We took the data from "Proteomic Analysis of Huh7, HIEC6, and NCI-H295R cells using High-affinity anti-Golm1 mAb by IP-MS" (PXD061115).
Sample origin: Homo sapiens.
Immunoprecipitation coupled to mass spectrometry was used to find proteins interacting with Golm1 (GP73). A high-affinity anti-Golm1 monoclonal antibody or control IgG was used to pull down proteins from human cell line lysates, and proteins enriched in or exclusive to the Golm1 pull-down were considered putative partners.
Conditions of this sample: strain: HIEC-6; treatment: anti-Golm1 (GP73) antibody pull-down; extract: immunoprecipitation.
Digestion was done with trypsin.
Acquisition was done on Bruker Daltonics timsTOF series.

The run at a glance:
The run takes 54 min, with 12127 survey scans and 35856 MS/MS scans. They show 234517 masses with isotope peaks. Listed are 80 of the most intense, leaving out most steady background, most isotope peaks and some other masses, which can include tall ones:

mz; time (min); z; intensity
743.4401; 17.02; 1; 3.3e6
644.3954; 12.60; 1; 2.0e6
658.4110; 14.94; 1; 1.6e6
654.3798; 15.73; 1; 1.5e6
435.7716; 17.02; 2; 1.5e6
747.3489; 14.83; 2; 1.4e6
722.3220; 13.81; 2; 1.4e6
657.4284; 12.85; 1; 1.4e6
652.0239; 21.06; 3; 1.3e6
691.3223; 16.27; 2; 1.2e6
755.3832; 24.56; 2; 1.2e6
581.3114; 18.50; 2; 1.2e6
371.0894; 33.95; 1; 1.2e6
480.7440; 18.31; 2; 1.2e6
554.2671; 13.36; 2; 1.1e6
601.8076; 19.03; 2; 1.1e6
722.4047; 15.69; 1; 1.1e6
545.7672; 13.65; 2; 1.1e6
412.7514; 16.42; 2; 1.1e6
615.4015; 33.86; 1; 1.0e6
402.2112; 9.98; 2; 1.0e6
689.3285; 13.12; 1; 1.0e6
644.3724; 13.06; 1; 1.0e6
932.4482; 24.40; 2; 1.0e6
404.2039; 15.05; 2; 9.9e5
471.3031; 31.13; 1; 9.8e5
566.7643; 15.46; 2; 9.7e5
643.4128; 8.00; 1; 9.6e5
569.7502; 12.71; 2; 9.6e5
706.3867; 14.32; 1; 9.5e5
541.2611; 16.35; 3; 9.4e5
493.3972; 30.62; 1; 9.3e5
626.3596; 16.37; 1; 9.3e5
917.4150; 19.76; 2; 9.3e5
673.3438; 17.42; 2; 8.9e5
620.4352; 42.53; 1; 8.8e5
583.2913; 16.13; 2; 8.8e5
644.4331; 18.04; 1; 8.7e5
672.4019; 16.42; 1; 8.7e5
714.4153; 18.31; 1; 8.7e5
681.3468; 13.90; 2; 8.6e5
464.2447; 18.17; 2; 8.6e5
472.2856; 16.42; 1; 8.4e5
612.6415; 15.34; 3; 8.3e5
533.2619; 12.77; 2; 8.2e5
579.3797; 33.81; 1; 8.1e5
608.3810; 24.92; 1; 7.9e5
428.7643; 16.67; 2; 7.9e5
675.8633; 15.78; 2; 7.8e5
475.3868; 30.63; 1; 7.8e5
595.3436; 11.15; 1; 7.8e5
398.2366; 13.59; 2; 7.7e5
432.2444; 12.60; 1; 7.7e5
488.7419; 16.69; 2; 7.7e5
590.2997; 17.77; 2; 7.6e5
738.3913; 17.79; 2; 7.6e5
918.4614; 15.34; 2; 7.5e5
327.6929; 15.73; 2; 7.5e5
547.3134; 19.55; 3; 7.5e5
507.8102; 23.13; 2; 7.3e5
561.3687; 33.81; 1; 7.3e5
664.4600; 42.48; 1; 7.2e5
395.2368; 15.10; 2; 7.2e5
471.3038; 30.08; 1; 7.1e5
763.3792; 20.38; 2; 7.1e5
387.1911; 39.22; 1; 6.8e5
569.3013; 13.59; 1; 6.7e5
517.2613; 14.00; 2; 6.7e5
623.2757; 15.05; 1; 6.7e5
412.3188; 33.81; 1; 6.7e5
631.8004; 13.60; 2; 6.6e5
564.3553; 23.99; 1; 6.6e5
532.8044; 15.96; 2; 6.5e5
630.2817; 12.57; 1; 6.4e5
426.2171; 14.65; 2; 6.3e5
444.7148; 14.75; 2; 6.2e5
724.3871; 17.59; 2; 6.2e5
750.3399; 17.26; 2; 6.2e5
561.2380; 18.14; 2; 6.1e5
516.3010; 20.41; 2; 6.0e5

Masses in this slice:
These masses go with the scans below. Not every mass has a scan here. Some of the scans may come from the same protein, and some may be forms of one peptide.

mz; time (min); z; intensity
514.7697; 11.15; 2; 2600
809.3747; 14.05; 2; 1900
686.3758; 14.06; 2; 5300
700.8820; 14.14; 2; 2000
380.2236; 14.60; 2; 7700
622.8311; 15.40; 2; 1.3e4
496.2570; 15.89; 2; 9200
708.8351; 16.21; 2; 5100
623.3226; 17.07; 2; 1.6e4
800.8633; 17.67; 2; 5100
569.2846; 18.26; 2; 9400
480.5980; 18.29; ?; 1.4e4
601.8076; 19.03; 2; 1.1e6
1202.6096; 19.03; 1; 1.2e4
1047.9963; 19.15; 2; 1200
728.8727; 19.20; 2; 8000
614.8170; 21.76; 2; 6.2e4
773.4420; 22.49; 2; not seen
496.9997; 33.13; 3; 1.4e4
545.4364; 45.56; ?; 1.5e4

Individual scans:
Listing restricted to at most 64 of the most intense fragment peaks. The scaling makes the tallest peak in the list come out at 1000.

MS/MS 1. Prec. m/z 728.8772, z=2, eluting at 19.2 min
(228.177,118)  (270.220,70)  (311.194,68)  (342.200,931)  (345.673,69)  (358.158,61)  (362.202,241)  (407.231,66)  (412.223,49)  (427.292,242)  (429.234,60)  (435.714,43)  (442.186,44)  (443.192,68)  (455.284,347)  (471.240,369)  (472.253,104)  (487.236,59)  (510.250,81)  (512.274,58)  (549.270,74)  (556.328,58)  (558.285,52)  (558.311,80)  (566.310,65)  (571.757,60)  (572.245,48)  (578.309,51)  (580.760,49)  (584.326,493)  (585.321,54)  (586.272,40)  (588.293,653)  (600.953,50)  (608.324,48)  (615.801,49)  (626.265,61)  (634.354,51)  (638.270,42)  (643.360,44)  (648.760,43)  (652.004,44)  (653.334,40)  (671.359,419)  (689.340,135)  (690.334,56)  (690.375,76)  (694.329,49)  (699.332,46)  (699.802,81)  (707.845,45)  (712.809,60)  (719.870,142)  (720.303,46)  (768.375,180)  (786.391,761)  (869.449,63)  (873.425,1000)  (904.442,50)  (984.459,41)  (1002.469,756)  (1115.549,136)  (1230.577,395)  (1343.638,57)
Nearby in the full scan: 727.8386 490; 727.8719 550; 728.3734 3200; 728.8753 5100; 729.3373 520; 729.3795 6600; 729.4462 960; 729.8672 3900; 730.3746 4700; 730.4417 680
Sequence: LIDLESPTPESQK, high, 99%
From: Signal-induced proliferation-associated 1-like protein 1 (SIPA1L1, O43166)
Peak assignments: 342.200 = b3; 358.158 = internal-DLE; 362.202 = y3; 455.284 = b4; 471.240 = internal-IDLE; 549.270 = y10-H2O^2; 556.328 = a5; 558.285 = y10^2; 566.310 = b5-H2O; 584.326 = b5; 588.293 = y5; 615.801 = y11^2; 643.360 = a6; 653.334 = b6-H2O; 671.359 = b6; 689.340 = y6; 719.870 = p-H2O^2; 768.375 = y7-H2O; 786.391 = y7; 869.449 = b8; 873.425 = y8; 984.459 = y9-H2O; 1002.469 = y9; 1115.549 = y10; 1230.577 = y11; 1343.638 = y12

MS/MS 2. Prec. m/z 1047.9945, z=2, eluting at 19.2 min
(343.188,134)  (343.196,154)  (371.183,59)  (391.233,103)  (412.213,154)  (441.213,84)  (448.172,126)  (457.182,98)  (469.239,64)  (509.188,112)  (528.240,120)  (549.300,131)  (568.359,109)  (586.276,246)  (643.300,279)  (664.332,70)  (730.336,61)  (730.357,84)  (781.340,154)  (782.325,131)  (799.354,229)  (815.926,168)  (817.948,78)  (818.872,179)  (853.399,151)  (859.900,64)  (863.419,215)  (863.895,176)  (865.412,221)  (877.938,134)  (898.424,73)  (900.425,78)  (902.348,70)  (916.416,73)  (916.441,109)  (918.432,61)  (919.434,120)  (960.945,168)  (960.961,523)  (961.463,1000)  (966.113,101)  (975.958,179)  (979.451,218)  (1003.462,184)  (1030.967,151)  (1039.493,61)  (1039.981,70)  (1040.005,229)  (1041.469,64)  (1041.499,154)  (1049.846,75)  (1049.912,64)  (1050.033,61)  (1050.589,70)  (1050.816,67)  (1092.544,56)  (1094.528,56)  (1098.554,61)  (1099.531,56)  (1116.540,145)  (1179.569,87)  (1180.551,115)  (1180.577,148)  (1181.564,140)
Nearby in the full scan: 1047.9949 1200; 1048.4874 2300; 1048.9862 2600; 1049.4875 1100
Sequence: SSPVSQGSSVSLNSNDSAMLK, high, 99%
From: Signal-induced proliferation-associated 1-like protein 1 (SIPA1L1, O43166)
Peak assignments: 391.233 = y3; 469.239 = internal-PVSQG; 549.300 = y5; 586.276 = b6; 643.300 = b7; 664.332 = y6; 730.336 = b8; 799.354 = b9-H2O; 865.412 = y8; 898.424 = b10-H2O; 916.441 = b10; 960.961 = y19^2; 961.463 = y19^2 M+1; 979.451 = y9; 1003.462 = b11; 1039.493 = p-NH3^2; 1092.544 = y10; 1098.554 = b12-H2O; 1099.531 = b12-NH3; 1116.540 = b12; 1179.569 = y11

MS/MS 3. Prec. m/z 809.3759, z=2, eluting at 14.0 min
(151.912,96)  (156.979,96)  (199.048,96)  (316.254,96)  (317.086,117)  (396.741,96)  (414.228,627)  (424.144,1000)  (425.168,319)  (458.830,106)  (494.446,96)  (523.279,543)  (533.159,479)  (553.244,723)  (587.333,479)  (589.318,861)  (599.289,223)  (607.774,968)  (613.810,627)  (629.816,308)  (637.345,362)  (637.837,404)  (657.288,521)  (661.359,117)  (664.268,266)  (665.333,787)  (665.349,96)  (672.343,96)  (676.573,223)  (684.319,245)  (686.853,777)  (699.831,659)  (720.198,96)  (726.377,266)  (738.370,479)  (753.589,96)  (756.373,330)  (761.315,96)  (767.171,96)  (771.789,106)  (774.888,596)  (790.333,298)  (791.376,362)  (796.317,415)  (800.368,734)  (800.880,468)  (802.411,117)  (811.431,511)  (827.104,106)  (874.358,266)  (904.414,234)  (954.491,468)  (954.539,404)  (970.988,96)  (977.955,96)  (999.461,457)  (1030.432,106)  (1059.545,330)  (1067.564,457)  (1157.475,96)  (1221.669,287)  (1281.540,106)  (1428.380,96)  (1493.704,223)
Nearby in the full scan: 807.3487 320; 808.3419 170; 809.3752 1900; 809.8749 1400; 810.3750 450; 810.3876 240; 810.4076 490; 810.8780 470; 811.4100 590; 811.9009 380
Sequence: C[+57.0215]SSSELIDHQSNLK, fairly high, 90%
From: Ras GTPase-activating protein nGAP (RASAL2, Q9UJF2)
Peak assignments: 317.086 = b3-H2O; 533.159 = b5-H2O; 589.318 = y5; 664.268 = b6; 726.377 = y6; 800.368 = p-H2O^2; 874.358 = b8-H2O; 954.491 = y8; 1067.564 = y9; 1157.475 = b10

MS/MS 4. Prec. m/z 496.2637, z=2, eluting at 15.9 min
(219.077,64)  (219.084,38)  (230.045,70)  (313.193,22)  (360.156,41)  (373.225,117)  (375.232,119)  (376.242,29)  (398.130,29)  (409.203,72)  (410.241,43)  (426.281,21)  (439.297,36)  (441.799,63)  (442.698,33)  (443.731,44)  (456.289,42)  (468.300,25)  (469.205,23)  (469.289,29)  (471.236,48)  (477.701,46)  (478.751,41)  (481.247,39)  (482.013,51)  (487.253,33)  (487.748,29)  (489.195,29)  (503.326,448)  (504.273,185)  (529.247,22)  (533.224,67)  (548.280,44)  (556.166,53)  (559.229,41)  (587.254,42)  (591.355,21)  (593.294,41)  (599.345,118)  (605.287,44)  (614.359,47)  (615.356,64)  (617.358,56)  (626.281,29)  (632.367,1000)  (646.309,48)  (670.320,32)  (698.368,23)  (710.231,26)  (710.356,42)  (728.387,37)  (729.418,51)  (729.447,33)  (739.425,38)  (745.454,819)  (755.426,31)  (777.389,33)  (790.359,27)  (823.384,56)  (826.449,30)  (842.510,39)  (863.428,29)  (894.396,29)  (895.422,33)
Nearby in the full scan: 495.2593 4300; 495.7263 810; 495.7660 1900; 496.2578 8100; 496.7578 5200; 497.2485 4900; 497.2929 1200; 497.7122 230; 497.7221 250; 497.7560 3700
Sequence: DMLESIRK, very low, 30%
From: Annexin A2 (ANXA2, P07355) (or a close relative), if the peptide is right
Peak assignments: 219.077 = a2; 360.156 = b3; 373.225 = y6^2; 487.253 = p-H2O^2; 487.748 = p-NH3^2; 489.195 = b4; 503.326 = y4; 614.359 = y5-H2O; 632.367 = y5; 745.454 = y6

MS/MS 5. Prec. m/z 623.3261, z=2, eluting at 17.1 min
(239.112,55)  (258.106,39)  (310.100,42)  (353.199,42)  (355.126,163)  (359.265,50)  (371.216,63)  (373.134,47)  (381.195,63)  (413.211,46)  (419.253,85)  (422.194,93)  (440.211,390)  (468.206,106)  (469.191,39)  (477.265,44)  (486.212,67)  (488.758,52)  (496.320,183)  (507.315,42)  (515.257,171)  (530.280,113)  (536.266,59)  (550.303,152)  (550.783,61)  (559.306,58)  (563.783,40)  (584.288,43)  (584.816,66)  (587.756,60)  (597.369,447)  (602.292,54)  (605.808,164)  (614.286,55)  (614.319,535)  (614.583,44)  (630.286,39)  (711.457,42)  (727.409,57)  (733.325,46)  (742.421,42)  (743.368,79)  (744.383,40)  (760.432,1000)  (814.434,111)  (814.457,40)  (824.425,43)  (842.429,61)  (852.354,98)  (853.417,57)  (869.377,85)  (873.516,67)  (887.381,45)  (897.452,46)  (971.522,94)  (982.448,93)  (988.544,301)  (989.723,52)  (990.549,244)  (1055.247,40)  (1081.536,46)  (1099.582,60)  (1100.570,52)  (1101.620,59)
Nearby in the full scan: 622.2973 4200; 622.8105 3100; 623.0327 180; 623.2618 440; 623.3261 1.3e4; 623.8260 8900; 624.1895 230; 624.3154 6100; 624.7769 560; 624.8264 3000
Sequence: EQDIYTHLVK, high, 99%
From: CDK5 regulatory subunit-associated protein 2 (CDK5RAP2, Q96SN8)
Peak assignments: 239.112 = internal-TH; 258.106 = b2; 355.126 = b3-H2O; 359.265 = y3; 373.134 = b3; 468.206 = b4-H2O; 469.191 = b4-NH3; 486.212 = b4; 496.320 = y4; 515.257 = internal-IYTH; 597.369 = y5; 614.319 = p-H2O^2; 742.421 = y6-H2O; 760.432 = y6; 869.377 = b7-H2O; 873.516 = y7; 887.381 = b7; 971.522 = y8-NH3; 982.448 = b8-H2O; 988.544 = y8; 1081.536 = b9-H2O; 1099.582 = y9-NH3

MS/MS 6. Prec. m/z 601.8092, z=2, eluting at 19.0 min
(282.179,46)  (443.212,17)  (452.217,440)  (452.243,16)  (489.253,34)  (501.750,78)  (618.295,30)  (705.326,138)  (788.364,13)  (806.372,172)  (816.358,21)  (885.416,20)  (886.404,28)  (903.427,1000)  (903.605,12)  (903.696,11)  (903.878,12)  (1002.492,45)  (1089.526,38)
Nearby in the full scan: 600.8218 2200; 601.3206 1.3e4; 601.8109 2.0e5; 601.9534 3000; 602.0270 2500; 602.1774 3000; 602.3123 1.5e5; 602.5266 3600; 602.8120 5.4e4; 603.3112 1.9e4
Sequence: LSVPTSEWQR, high, 99%
Peak assignments: 282.179 = b3-H2O; 443.212 = y7-H2O^2; 452.217 = y7^2; 489.253 = y3; 501.750 = y8^2; 618.295 = y4; 705.326 = y5; 788.364 = y6-H2O; 806.372 = y6; 885.416 = y7-H2O; 886.404 = y7-NH3; 903.427 = y7; 1002.492 = y8; 1089.526 = y9

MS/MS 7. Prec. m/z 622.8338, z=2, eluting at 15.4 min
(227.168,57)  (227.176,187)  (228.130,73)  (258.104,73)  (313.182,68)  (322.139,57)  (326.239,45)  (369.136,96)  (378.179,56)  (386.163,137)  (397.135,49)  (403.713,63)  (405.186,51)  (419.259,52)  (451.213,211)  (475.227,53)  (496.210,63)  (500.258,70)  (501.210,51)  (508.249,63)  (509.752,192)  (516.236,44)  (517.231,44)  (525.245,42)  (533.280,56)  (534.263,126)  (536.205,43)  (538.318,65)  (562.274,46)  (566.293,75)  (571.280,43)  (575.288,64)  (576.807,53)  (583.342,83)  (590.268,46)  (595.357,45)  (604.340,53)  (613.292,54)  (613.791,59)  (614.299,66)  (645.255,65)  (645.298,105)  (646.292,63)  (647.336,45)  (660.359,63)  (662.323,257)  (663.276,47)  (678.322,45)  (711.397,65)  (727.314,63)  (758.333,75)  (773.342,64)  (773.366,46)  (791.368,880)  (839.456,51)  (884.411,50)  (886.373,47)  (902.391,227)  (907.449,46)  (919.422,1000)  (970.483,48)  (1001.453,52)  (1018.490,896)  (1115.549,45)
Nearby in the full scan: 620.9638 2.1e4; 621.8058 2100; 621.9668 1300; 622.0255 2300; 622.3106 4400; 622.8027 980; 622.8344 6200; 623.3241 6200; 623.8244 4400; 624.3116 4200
Sequence: LLVQEQQMQK, high, 99%
From: Ras GTPase-activating protein nGAP (RASAL2, Q9UJF2)
Peak assignments: 227.176 = b2; 258.104 = internal-QE; 326.239 = b3; 386.163 = internal-QEQ; 451.213 = y7-H2O^2; 509.752 = y8^2; 517.231 = y4-NH3; 534.263 = y4; 566.293 = y9^2; 583.342 = b5; 645.298 = y5-NH3; 662.323 = y5; 711.397 = b6; 773.366 = y6-H2O; 791.368 = y6; 839.456 = b7; 902.391 = y7-NH3; 919.422 = y7; 970.483 = b8; 1001.453 = y8-NH3; 1018.490 = y8

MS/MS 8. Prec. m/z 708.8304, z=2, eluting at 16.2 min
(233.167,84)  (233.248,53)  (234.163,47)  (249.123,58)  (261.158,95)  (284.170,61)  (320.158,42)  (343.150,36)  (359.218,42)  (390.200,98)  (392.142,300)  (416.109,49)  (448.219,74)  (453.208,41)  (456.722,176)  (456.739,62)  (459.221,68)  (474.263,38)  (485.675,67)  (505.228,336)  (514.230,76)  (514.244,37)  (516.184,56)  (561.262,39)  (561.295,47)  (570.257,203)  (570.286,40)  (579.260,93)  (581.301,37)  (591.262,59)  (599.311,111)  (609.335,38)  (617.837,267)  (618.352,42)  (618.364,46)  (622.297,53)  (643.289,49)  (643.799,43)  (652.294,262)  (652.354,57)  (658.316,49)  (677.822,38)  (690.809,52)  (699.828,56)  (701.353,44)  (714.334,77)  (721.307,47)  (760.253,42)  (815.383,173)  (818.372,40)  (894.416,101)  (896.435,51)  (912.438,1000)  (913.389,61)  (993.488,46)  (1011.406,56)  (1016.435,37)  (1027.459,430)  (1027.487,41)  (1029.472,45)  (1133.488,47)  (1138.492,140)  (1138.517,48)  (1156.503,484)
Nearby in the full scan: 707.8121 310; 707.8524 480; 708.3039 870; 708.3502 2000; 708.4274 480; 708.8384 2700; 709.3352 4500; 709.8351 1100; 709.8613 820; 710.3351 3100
Sequence: IFEDPTDSDLHK, high, 99%
From: Ras GTPase-activating protein nGAP (RASAL2, Q9UJF2)
Peak assignments: 233.167 = a2; 261.158 = b2; 284.170 = y2; 390.200 = b3; 392.142 = internal-FED; 453.208 = internal-SDLH; 456.722 = y8^2; 505.228 = b4; 514.230 = y9^2; 581.301 = y5-H2O; 599.311 = y5; 643.289 = y11-H2O^2; 652.294 = y11^2; 699.828 = p-H2O^2; 714.334 = y6; 815.383 = y7; 894.416 = y8-H2O; 912.438 = y8; 1027.459 = y9; 1133.488 = b10; 1138.492 = y10-H2O; 1156.503 = y10

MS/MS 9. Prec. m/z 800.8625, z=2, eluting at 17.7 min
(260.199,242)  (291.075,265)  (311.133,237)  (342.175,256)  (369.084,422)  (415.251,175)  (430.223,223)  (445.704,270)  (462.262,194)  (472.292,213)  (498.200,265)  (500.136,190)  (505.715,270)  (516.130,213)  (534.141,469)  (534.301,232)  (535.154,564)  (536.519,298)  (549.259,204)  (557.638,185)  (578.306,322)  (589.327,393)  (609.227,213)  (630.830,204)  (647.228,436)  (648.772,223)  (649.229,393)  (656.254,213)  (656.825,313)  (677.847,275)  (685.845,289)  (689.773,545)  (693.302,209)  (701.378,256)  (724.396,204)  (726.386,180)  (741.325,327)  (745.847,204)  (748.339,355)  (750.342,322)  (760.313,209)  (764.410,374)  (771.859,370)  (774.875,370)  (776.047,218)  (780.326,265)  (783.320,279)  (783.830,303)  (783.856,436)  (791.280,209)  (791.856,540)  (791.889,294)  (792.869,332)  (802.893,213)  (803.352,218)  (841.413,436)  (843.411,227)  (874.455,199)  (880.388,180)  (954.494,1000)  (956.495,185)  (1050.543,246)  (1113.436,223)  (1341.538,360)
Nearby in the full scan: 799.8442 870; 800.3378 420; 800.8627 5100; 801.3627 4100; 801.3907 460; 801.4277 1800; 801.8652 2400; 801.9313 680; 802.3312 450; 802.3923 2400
Relative to scan 3, the neutral mass is about 17.03 Da lighter. Recurring here: that scan's y5, y6 and y8. Moved by the same mass: scan 3's b6 to 647.228.
Sequence: C[+39.9949]SSSELIDHQSNLK, medium, 75%
From: Ras GTPase-activating protein nGAP (RASAL2, Q9UJF2), if the peptide is right
Peak assignments: 589.327 = y5; 647.228 = b6; 685.845 = y12^2; 726.386 = y6; 760.313 = b7; 791.856 = p-H2O^2; 841.413 = y7; 954.494 = y8; 1050.543 = y9-NH3; 1341.538 = b12

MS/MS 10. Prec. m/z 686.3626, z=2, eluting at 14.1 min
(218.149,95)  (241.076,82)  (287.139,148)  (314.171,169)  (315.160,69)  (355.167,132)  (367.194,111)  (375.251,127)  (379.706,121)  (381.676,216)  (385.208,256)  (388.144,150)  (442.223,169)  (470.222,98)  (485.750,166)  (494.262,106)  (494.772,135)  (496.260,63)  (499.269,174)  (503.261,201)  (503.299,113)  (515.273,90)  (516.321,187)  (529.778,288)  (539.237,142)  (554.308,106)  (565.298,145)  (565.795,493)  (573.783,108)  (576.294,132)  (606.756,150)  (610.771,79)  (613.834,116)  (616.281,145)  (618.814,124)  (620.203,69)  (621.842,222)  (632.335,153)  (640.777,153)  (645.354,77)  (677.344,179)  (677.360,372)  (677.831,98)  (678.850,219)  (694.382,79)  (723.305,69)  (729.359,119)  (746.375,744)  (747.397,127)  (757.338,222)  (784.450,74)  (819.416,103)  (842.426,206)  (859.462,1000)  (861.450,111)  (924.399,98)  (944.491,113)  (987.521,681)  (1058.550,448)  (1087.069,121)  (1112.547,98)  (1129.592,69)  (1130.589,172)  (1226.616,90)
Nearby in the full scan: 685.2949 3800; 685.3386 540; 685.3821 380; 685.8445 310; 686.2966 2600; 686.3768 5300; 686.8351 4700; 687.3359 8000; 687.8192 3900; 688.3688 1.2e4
Sequence: ELAAQLNEEAKR, high, 99%
From: FACT complex subunit SPT16 (SUPT16H, Q9Y5B9)
Peak assignments: 314.171 = b3; 367.194 = b4-H2O; 385.208 = b4; 485.750 = y8-NH3^2; 494.262 = y8^2; 529.778 = y9^2; 565.298 = y10^2; 621.842 = y11^2; 632.335 = y5; 677.360 = p-H2O^2; 729.359 = y6-NH3; 746.375 = y6; 842.426 = y7-NH3; 859.462 = y7; 987.521 = y8; 1058.550 = y9; 1129.592 = y10

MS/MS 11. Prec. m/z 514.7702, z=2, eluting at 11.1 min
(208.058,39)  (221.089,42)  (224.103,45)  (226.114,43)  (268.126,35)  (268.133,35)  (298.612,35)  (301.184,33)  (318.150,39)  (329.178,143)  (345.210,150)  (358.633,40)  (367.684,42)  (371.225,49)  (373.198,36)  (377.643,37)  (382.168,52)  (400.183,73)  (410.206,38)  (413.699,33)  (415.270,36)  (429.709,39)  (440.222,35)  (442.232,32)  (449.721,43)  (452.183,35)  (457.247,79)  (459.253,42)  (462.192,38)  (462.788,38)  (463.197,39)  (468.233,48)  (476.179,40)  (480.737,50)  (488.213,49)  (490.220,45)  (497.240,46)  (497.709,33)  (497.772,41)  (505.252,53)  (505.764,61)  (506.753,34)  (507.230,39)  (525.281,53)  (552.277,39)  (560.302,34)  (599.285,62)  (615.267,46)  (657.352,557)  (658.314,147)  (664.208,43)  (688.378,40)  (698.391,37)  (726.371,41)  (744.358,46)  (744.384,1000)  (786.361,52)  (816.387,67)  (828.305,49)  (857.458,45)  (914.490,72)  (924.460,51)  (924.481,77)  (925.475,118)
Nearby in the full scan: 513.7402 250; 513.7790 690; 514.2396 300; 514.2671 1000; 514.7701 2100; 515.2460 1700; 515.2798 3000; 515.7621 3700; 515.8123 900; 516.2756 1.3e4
Sequence: NGISPTNPTK, high, 99%
From: Ras GTPase-activating protein nGAP (RASAL2, Q9UJF2) (or a close relative)
Peak assignments: 268.126 = b3-NH3; 329.178 = y6^2; 345.210 = y3; 400.183 = internal-SPTN; 442.232 = y4-NH3; 459.253 = y4; 505.764 = p-H2O^2; 552.277 = b6-H2O; 560.302 = y5; 657.352 = y6; 726.371 = y7-H2O; 744.384 = y7; 857.458 = y8; 914.490 = y9

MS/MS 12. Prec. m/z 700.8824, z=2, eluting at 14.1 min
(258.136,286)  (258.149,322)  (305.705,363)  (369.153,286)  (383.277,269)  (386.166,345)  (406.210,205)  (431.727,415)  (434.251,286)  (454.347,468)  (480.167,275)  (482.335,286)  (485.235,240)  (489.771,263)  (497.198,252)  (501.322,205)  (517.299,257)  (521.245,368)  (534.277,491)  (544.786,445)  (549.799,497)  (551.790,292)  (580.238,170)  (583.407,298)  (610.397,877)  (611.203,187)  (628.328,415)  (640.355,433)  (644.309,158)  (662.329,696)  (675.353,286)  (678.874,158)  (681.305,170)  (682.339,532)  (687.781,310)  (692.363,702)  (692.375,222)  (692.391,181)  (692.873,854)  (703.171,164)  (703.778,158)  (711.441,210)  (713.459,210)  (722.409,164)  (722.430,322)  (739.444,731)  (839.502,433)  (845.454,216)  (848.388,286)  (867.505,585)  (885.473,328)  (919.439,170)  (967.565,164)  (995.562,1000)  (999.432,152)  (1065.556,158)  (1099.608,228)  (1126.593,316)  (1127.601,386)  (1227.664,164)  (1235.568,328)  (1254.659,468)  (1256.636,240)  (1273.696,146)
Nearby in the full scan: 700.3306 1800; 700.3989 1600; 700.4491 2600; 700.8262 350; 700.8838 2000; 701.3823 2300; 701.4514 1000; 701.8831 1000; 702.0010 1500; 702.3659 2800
Against scan 7, this peptide measures about 156.10 Da heavier. Recurring here: that scan's y5 and y7. Moved by the same mass: scan 7's b2 to 383.277 (b3 here), b5 to 739.444 (b6 here), b6 to 867.505 (b7 here), b7 to 995.562 (b8 here), b8 to 1126.593 (b9 here).
Sequence: RLLVQEQQMQK, high, 99%
From: Ras GTPase-activating protein nGAP (RASAL2, Q9UJF2)
Peak assignments: 258.149 = y2-NH3; 305.705 = b5^2; 383.277 = b3; 386.166 = internal-QEQ; 406.210 = y3; 434.251 = b7^2; 485.235 = internal-VQEQ; 489.771 = b8-NH3^2; 534.277 = y4; 610.397 = b5; 662.329 = y5; 692.375 = p-NH3^2; 739.444 = b6; 867.505 = b7; 919.439 = y7; 967.565 = a8; 995.562 = b8; 1126.593 = b9; 1127.601 = b9 M+1; 1254.659 = b10

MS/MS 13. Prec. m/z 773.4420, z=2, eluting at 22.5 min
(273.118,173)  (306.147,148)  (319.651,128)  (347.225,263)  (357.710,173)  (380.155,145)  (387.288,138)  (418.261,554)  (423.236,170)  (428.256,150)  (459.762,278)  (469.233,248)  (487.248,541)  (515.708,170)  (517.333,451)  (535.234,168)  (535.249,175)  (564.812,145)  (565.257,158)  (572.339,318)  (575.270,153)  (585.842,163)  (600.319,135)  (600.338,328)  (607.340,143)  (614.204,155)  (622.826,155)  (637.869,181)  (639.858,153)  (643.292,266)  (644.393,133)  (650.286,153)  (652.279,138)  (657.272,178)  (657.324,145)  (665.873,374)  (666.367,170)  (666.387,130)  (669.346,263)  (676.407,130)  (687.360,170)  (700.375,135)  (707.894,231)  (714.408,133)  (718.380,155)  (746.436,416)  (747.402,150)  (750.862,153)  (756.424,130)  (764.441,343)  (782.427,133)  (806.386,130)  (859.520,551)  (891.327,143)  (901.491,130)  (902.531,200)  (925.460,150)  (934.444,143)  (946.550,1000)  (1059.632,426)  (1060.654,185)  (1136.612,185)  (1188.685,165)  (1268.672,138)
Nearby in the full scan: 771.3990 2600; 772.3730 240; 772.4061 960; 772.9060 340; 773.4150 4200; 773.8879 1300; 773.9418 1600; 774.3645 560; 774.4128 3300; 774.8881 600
Sequence: LTGSQLSITQVASIK, high, 99%
From: Ras GTPase-activating protein nGAP (RASAL2, Q9UJF2)
Peak assignments: 273.118 = internal-GSQ; 347.225 = y3; 418.261 = y4; 469.233 = b5-H2O; 487.248 = b5; 517.333 = y5; 572.339 = a6; 585.842 = y11-NH3^2; 600.338 = b6; 637.869 = y12^2; 666.387 = y13^2; 669.346 = b7-H2O; 687.360 = b7; 707.894 = y14-H2O^2; 746.436 = y7; 764.441 = p-H2O^2; 782.427 = b8-H2O; 859.520 = y8; 901.491 = b9; 946.550 = y9; 1059.632 = y10; 1268.672 = b13-H2O

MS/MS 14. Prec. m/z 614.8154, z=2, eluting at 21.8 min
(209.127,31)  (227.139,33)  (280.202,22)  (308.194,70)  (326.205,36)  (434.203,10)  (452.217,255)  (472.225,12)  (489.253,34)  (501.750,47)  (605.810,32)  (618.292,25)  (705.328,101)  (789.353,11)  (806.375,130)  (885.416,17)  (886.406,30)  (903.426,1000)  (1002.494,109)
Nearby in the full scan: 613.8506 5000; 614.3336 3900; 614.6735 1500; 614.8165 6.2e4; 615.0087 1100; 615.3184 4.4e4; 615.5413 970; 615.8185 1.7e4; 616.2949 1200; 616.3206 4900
Against scan 6, the neutral mass is about 26.01 Da heavier. Recurring here: that scan's y3, y4, y5, y6, y7, y7^2, y8 and y8^2.
Sequence: [+26.0157]-LSVPTSEWQR, fairly high, 85%
Peak assignments: 209.127 = b2-H2O; 227.139 = b2; 308.194 = b3-H2O; 326.205 = b3; 452.217 = y7^2; 472.225 = y3-NH3; 489.253 = y3; 501.750 = y8^2; 605.810 = p-H2O^2; 618.292 = y4; 705.328 = y5; 789.353 = y6-NH3; 806.375 = y6; 885.416 = y7-H2O; 886.406 = y7-NH3; 903.426 = y7; 1002.494 = y8

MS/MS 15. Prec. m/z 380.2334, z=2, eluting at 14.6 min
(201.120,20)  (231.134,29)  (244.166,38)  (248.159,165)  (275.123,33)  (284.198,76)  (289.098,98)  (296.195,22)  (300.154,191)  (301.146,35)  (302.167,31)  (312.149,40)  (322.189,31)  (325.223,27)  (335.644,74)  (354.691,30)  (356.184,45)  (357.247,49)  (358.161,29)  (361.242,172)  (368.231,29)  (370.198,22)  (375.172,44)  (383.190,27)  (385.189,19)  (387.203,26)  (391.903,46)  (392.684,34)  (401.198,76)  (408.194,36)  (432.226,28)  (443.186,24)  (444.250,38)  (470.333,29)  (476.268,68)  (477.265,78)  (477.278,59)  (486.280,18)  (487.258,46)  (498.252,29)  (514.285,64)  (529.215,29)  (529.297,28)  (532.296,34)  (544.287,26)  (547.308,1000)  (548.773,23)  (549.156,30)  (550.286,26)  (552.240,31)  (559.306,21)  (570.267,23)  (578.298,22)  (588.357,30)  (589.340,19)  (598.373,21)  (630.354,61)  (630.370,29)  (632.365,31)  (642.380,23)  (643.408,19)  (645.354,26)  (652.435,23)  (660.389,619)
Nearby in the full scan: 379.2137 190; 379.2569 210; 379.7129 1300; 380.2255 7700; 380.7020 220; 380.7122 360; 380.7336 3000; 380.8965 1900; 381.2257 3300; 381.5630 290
Sequence: VLADITK, high, 99%
From: Ras GTPase-activating protein nGAP (RASAL2, Q9UJF2)
Peak assignments: 231.134 = y2-NH3; 248.159 = y2; 284.198 = b3; 300.154 = internal-LAD; 322.189 = y6-NH3^2; 361.242 = y3; 401.198 = internal-ADIT; 476.268 = y4; 529.297 = y5-H2O; 547.308 = y5; 642.380 = y6-H2O; 660.389 = y6

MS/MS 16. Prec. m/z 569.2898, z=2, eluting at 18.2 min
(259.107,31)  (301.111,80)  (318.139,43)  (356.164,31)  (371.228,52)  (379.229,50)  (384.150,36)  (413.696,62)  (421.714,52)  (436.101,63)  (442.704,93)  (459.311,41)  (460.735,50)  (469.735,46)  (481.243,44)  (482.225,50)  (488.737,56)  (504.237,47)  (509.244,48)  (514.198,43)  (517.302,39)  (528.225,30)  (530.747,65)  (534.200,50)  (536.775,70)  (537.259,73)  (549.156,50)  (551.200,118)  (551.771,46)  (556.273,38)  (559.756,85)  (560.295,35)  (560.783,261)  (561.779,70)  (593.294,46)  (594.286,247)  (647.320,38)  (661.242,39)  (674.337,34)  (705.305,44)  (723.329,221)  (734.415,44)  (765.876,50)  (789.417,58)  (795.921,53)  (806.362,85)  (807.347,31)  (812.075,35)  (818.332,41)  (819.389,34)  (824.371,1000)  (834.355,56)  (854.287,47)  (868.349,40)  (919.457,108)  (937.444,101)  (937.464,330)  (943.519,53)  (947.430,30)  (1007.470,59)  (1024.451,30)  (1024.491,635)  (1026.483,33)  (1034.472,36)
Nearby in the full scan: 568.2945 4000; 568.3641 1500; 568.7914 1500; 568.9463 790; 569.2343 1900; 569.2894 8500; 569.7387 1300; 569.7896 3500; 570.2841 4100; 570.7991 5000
Sequence: LSITENGEFK, high, 99%
From: Ras GTPase-activating protein nGAP (RASAL2, Q9UJF2)
Peak assignments: 301.111 = internal-ENG; 504.237 = y9-NH3^2; 560.783 = p-NH3^2; 594.286 = y5; 723.329 = y6; 806.362 = y7-H2O; 807.347 = y7-NH3; 824.371 = y7; 919.457 = y8-H2O; 937.464 = y8; 1007.470 = y9-NH3; 1024.491 = y9

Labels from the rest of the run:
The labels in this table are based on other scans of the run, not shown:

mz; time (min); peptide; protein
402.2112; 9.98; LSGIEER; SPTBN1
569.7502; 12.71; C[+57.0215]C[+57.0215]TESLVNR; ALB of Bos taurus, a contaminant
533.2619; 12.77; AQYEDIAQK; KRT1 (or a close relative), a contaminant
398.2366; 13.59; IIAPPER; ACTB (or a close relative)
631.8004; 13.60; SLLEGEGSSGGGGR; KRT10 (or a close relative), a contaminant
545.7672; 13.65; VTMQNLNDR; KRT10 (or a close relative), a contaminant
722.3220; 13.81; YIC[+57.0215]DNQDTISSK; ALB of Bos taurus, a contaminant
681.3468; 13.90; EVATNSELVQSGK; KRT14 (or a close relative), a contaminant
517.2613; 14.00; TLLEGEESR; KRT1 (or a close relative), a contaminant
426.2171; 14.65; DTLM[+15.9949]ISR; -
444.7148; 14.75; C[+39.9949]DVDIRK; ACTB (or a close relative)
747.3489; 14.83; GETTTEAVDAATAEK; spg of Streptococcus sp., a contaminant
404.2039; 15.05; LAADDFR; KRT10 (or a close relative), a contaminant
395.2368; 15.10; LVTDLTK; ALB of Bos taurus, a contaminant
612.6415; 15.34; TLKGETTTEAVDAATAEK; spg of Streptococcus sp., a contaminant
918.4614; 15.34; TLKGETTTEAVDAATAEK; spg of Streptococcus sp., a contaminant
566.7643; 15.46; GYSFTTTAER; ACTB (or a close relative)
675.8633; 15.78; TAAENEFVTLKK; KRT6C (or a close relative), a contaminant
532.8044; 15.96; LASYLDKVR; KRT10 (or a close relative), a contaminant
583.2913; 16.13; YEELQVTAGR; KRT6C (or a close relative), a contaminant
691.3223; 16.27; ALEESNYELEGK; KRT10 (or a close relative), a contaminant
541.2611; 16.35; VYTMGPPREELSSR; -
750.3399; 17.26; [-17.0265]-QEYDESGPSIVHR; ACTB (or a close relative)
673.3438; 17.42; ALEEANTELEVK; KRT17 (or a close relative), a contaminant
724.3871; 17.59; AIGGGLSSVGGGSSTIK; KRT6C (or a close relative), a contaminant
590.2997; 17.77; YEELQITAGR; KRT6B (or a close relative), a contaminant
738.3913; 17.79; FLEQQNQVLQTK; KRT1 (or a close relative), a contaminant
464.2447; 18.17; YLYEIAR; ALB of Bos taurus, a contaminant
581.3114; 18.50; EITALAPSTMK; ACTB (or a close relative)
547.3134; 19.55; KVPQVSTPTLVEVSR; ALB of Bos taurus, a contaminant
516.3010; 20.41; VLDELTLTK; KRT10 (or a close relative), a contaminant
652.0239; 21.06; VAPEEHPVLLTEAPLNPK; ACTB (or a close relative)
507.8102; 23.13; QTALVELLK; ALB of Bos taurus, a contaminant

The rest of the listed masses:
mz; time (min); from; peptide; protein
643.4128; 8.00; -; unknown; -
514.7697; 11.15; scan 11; NGISPTNPTK; RASAL2 (or a close relative)
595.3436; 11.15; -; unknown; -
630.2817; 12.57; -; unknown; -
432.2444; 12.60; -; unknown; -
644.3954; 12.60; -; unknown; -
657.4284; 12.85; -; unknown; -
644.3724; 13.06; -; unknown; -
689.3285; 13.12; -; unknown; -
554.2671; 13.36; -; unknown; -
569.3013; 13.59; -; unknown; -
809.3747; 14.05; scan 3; C[+57.0215]SSSELIDHQSNLK; RASAL2
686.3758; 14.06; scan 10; ELAAQLNEEAKR; SUPT16H
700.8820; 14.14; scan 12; RLLVQEQQMQK; RASAL2
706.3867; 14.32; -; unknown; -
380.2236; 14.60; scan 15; VLADITK; RASAL2
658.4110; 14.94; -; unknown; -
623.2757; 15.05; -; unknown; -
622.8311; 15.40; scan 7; LLVQEQQMQK; RASAL2
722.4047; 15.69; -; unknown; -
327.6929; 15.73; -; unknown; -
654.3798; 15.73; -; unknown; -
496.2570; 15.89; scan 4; DMLESIRK (only a guess); ANXA2 (or a close relative), if the peptide is right
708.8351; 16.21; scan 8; IFEDPTDSDLHK; RASAL2
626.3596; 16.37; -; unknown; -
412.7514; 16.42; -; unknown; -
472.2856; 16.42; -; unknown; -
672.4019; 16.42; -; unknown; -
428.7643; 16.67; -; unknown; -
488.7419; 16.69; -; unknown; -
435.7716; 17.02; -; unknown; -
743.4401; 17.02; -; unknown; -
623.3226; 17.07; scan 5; EQDIYTHLVK; CDK5RAP2
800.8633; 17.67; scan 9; C[+39.9949]SSSELIDHQSNLK (uncertain); RASAL2, if the peptide is right
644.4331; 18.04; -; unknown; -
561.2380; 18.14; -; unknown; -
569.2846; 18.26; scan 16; LSITENGEFK; RASAL2
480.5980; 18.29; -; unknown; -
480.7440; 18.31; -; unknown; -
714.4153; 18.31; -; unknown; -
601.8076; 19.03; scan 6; LSVPTSEWQR; -
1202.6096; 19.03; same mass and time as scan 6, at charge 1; LSVPTSEWQR; -
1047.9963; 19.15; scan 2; SSPVSQGSSVSLNSNDSAMLK; SIPA1L1
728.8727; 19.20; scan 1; LIDLESPTPESQK; SIPA1L1
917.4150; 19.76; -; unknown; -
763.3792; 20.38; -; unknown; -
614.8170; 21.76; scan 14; [+26.0157]-LSVPTSEWQR; -
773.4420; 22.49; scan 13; LTGSQLSITQVASIK; RASAL2
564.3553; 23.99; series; probably an ethoxylated polymer, one of a series with steps of C2H4O; -
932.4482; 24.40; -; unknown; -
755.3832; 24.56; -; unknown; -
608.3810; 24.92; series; probably an ethoxylated polymer, one of a series with steps of C2H4O; -
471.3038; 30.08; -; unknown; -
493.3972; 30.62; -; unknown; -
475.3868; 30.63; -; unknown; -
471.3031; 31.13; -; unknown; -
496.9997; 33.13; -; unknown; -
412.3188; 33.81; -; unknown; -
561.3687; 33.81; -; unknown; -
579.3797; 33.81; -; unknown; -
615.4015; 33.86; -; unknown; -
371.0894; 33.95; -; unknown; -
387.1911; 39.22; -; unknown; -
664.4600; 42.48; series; probably an ethoxylated polymer, one of a series with steps of C2H4O; -
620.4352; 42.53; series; probably an ethoxylated polymer, one of a series with steps of C2H4O; -
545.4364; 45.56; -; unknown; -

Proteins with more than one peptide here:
- Scans 1 and 2: 2 peptides of Signal-induced proliferation-associated 1-like protein 1 (SIPA1L1, O43166). These scans cover residues 113-133 and 1544-1556 of its 1804 residues.
- Scans 3, 7, 8, 11, 12, 13, 15 and 16: 8 peptides of Ras GTPase-activating protein nGAP (RASAL2, Q9UJF2). These scans cover residues 415-428, 608-614, 649-660, 733-747, 1013-1023 and 1116-1135 of its 1139 residues. 1 of the peptides could also come from a close relative. Scan 9 may belong here too.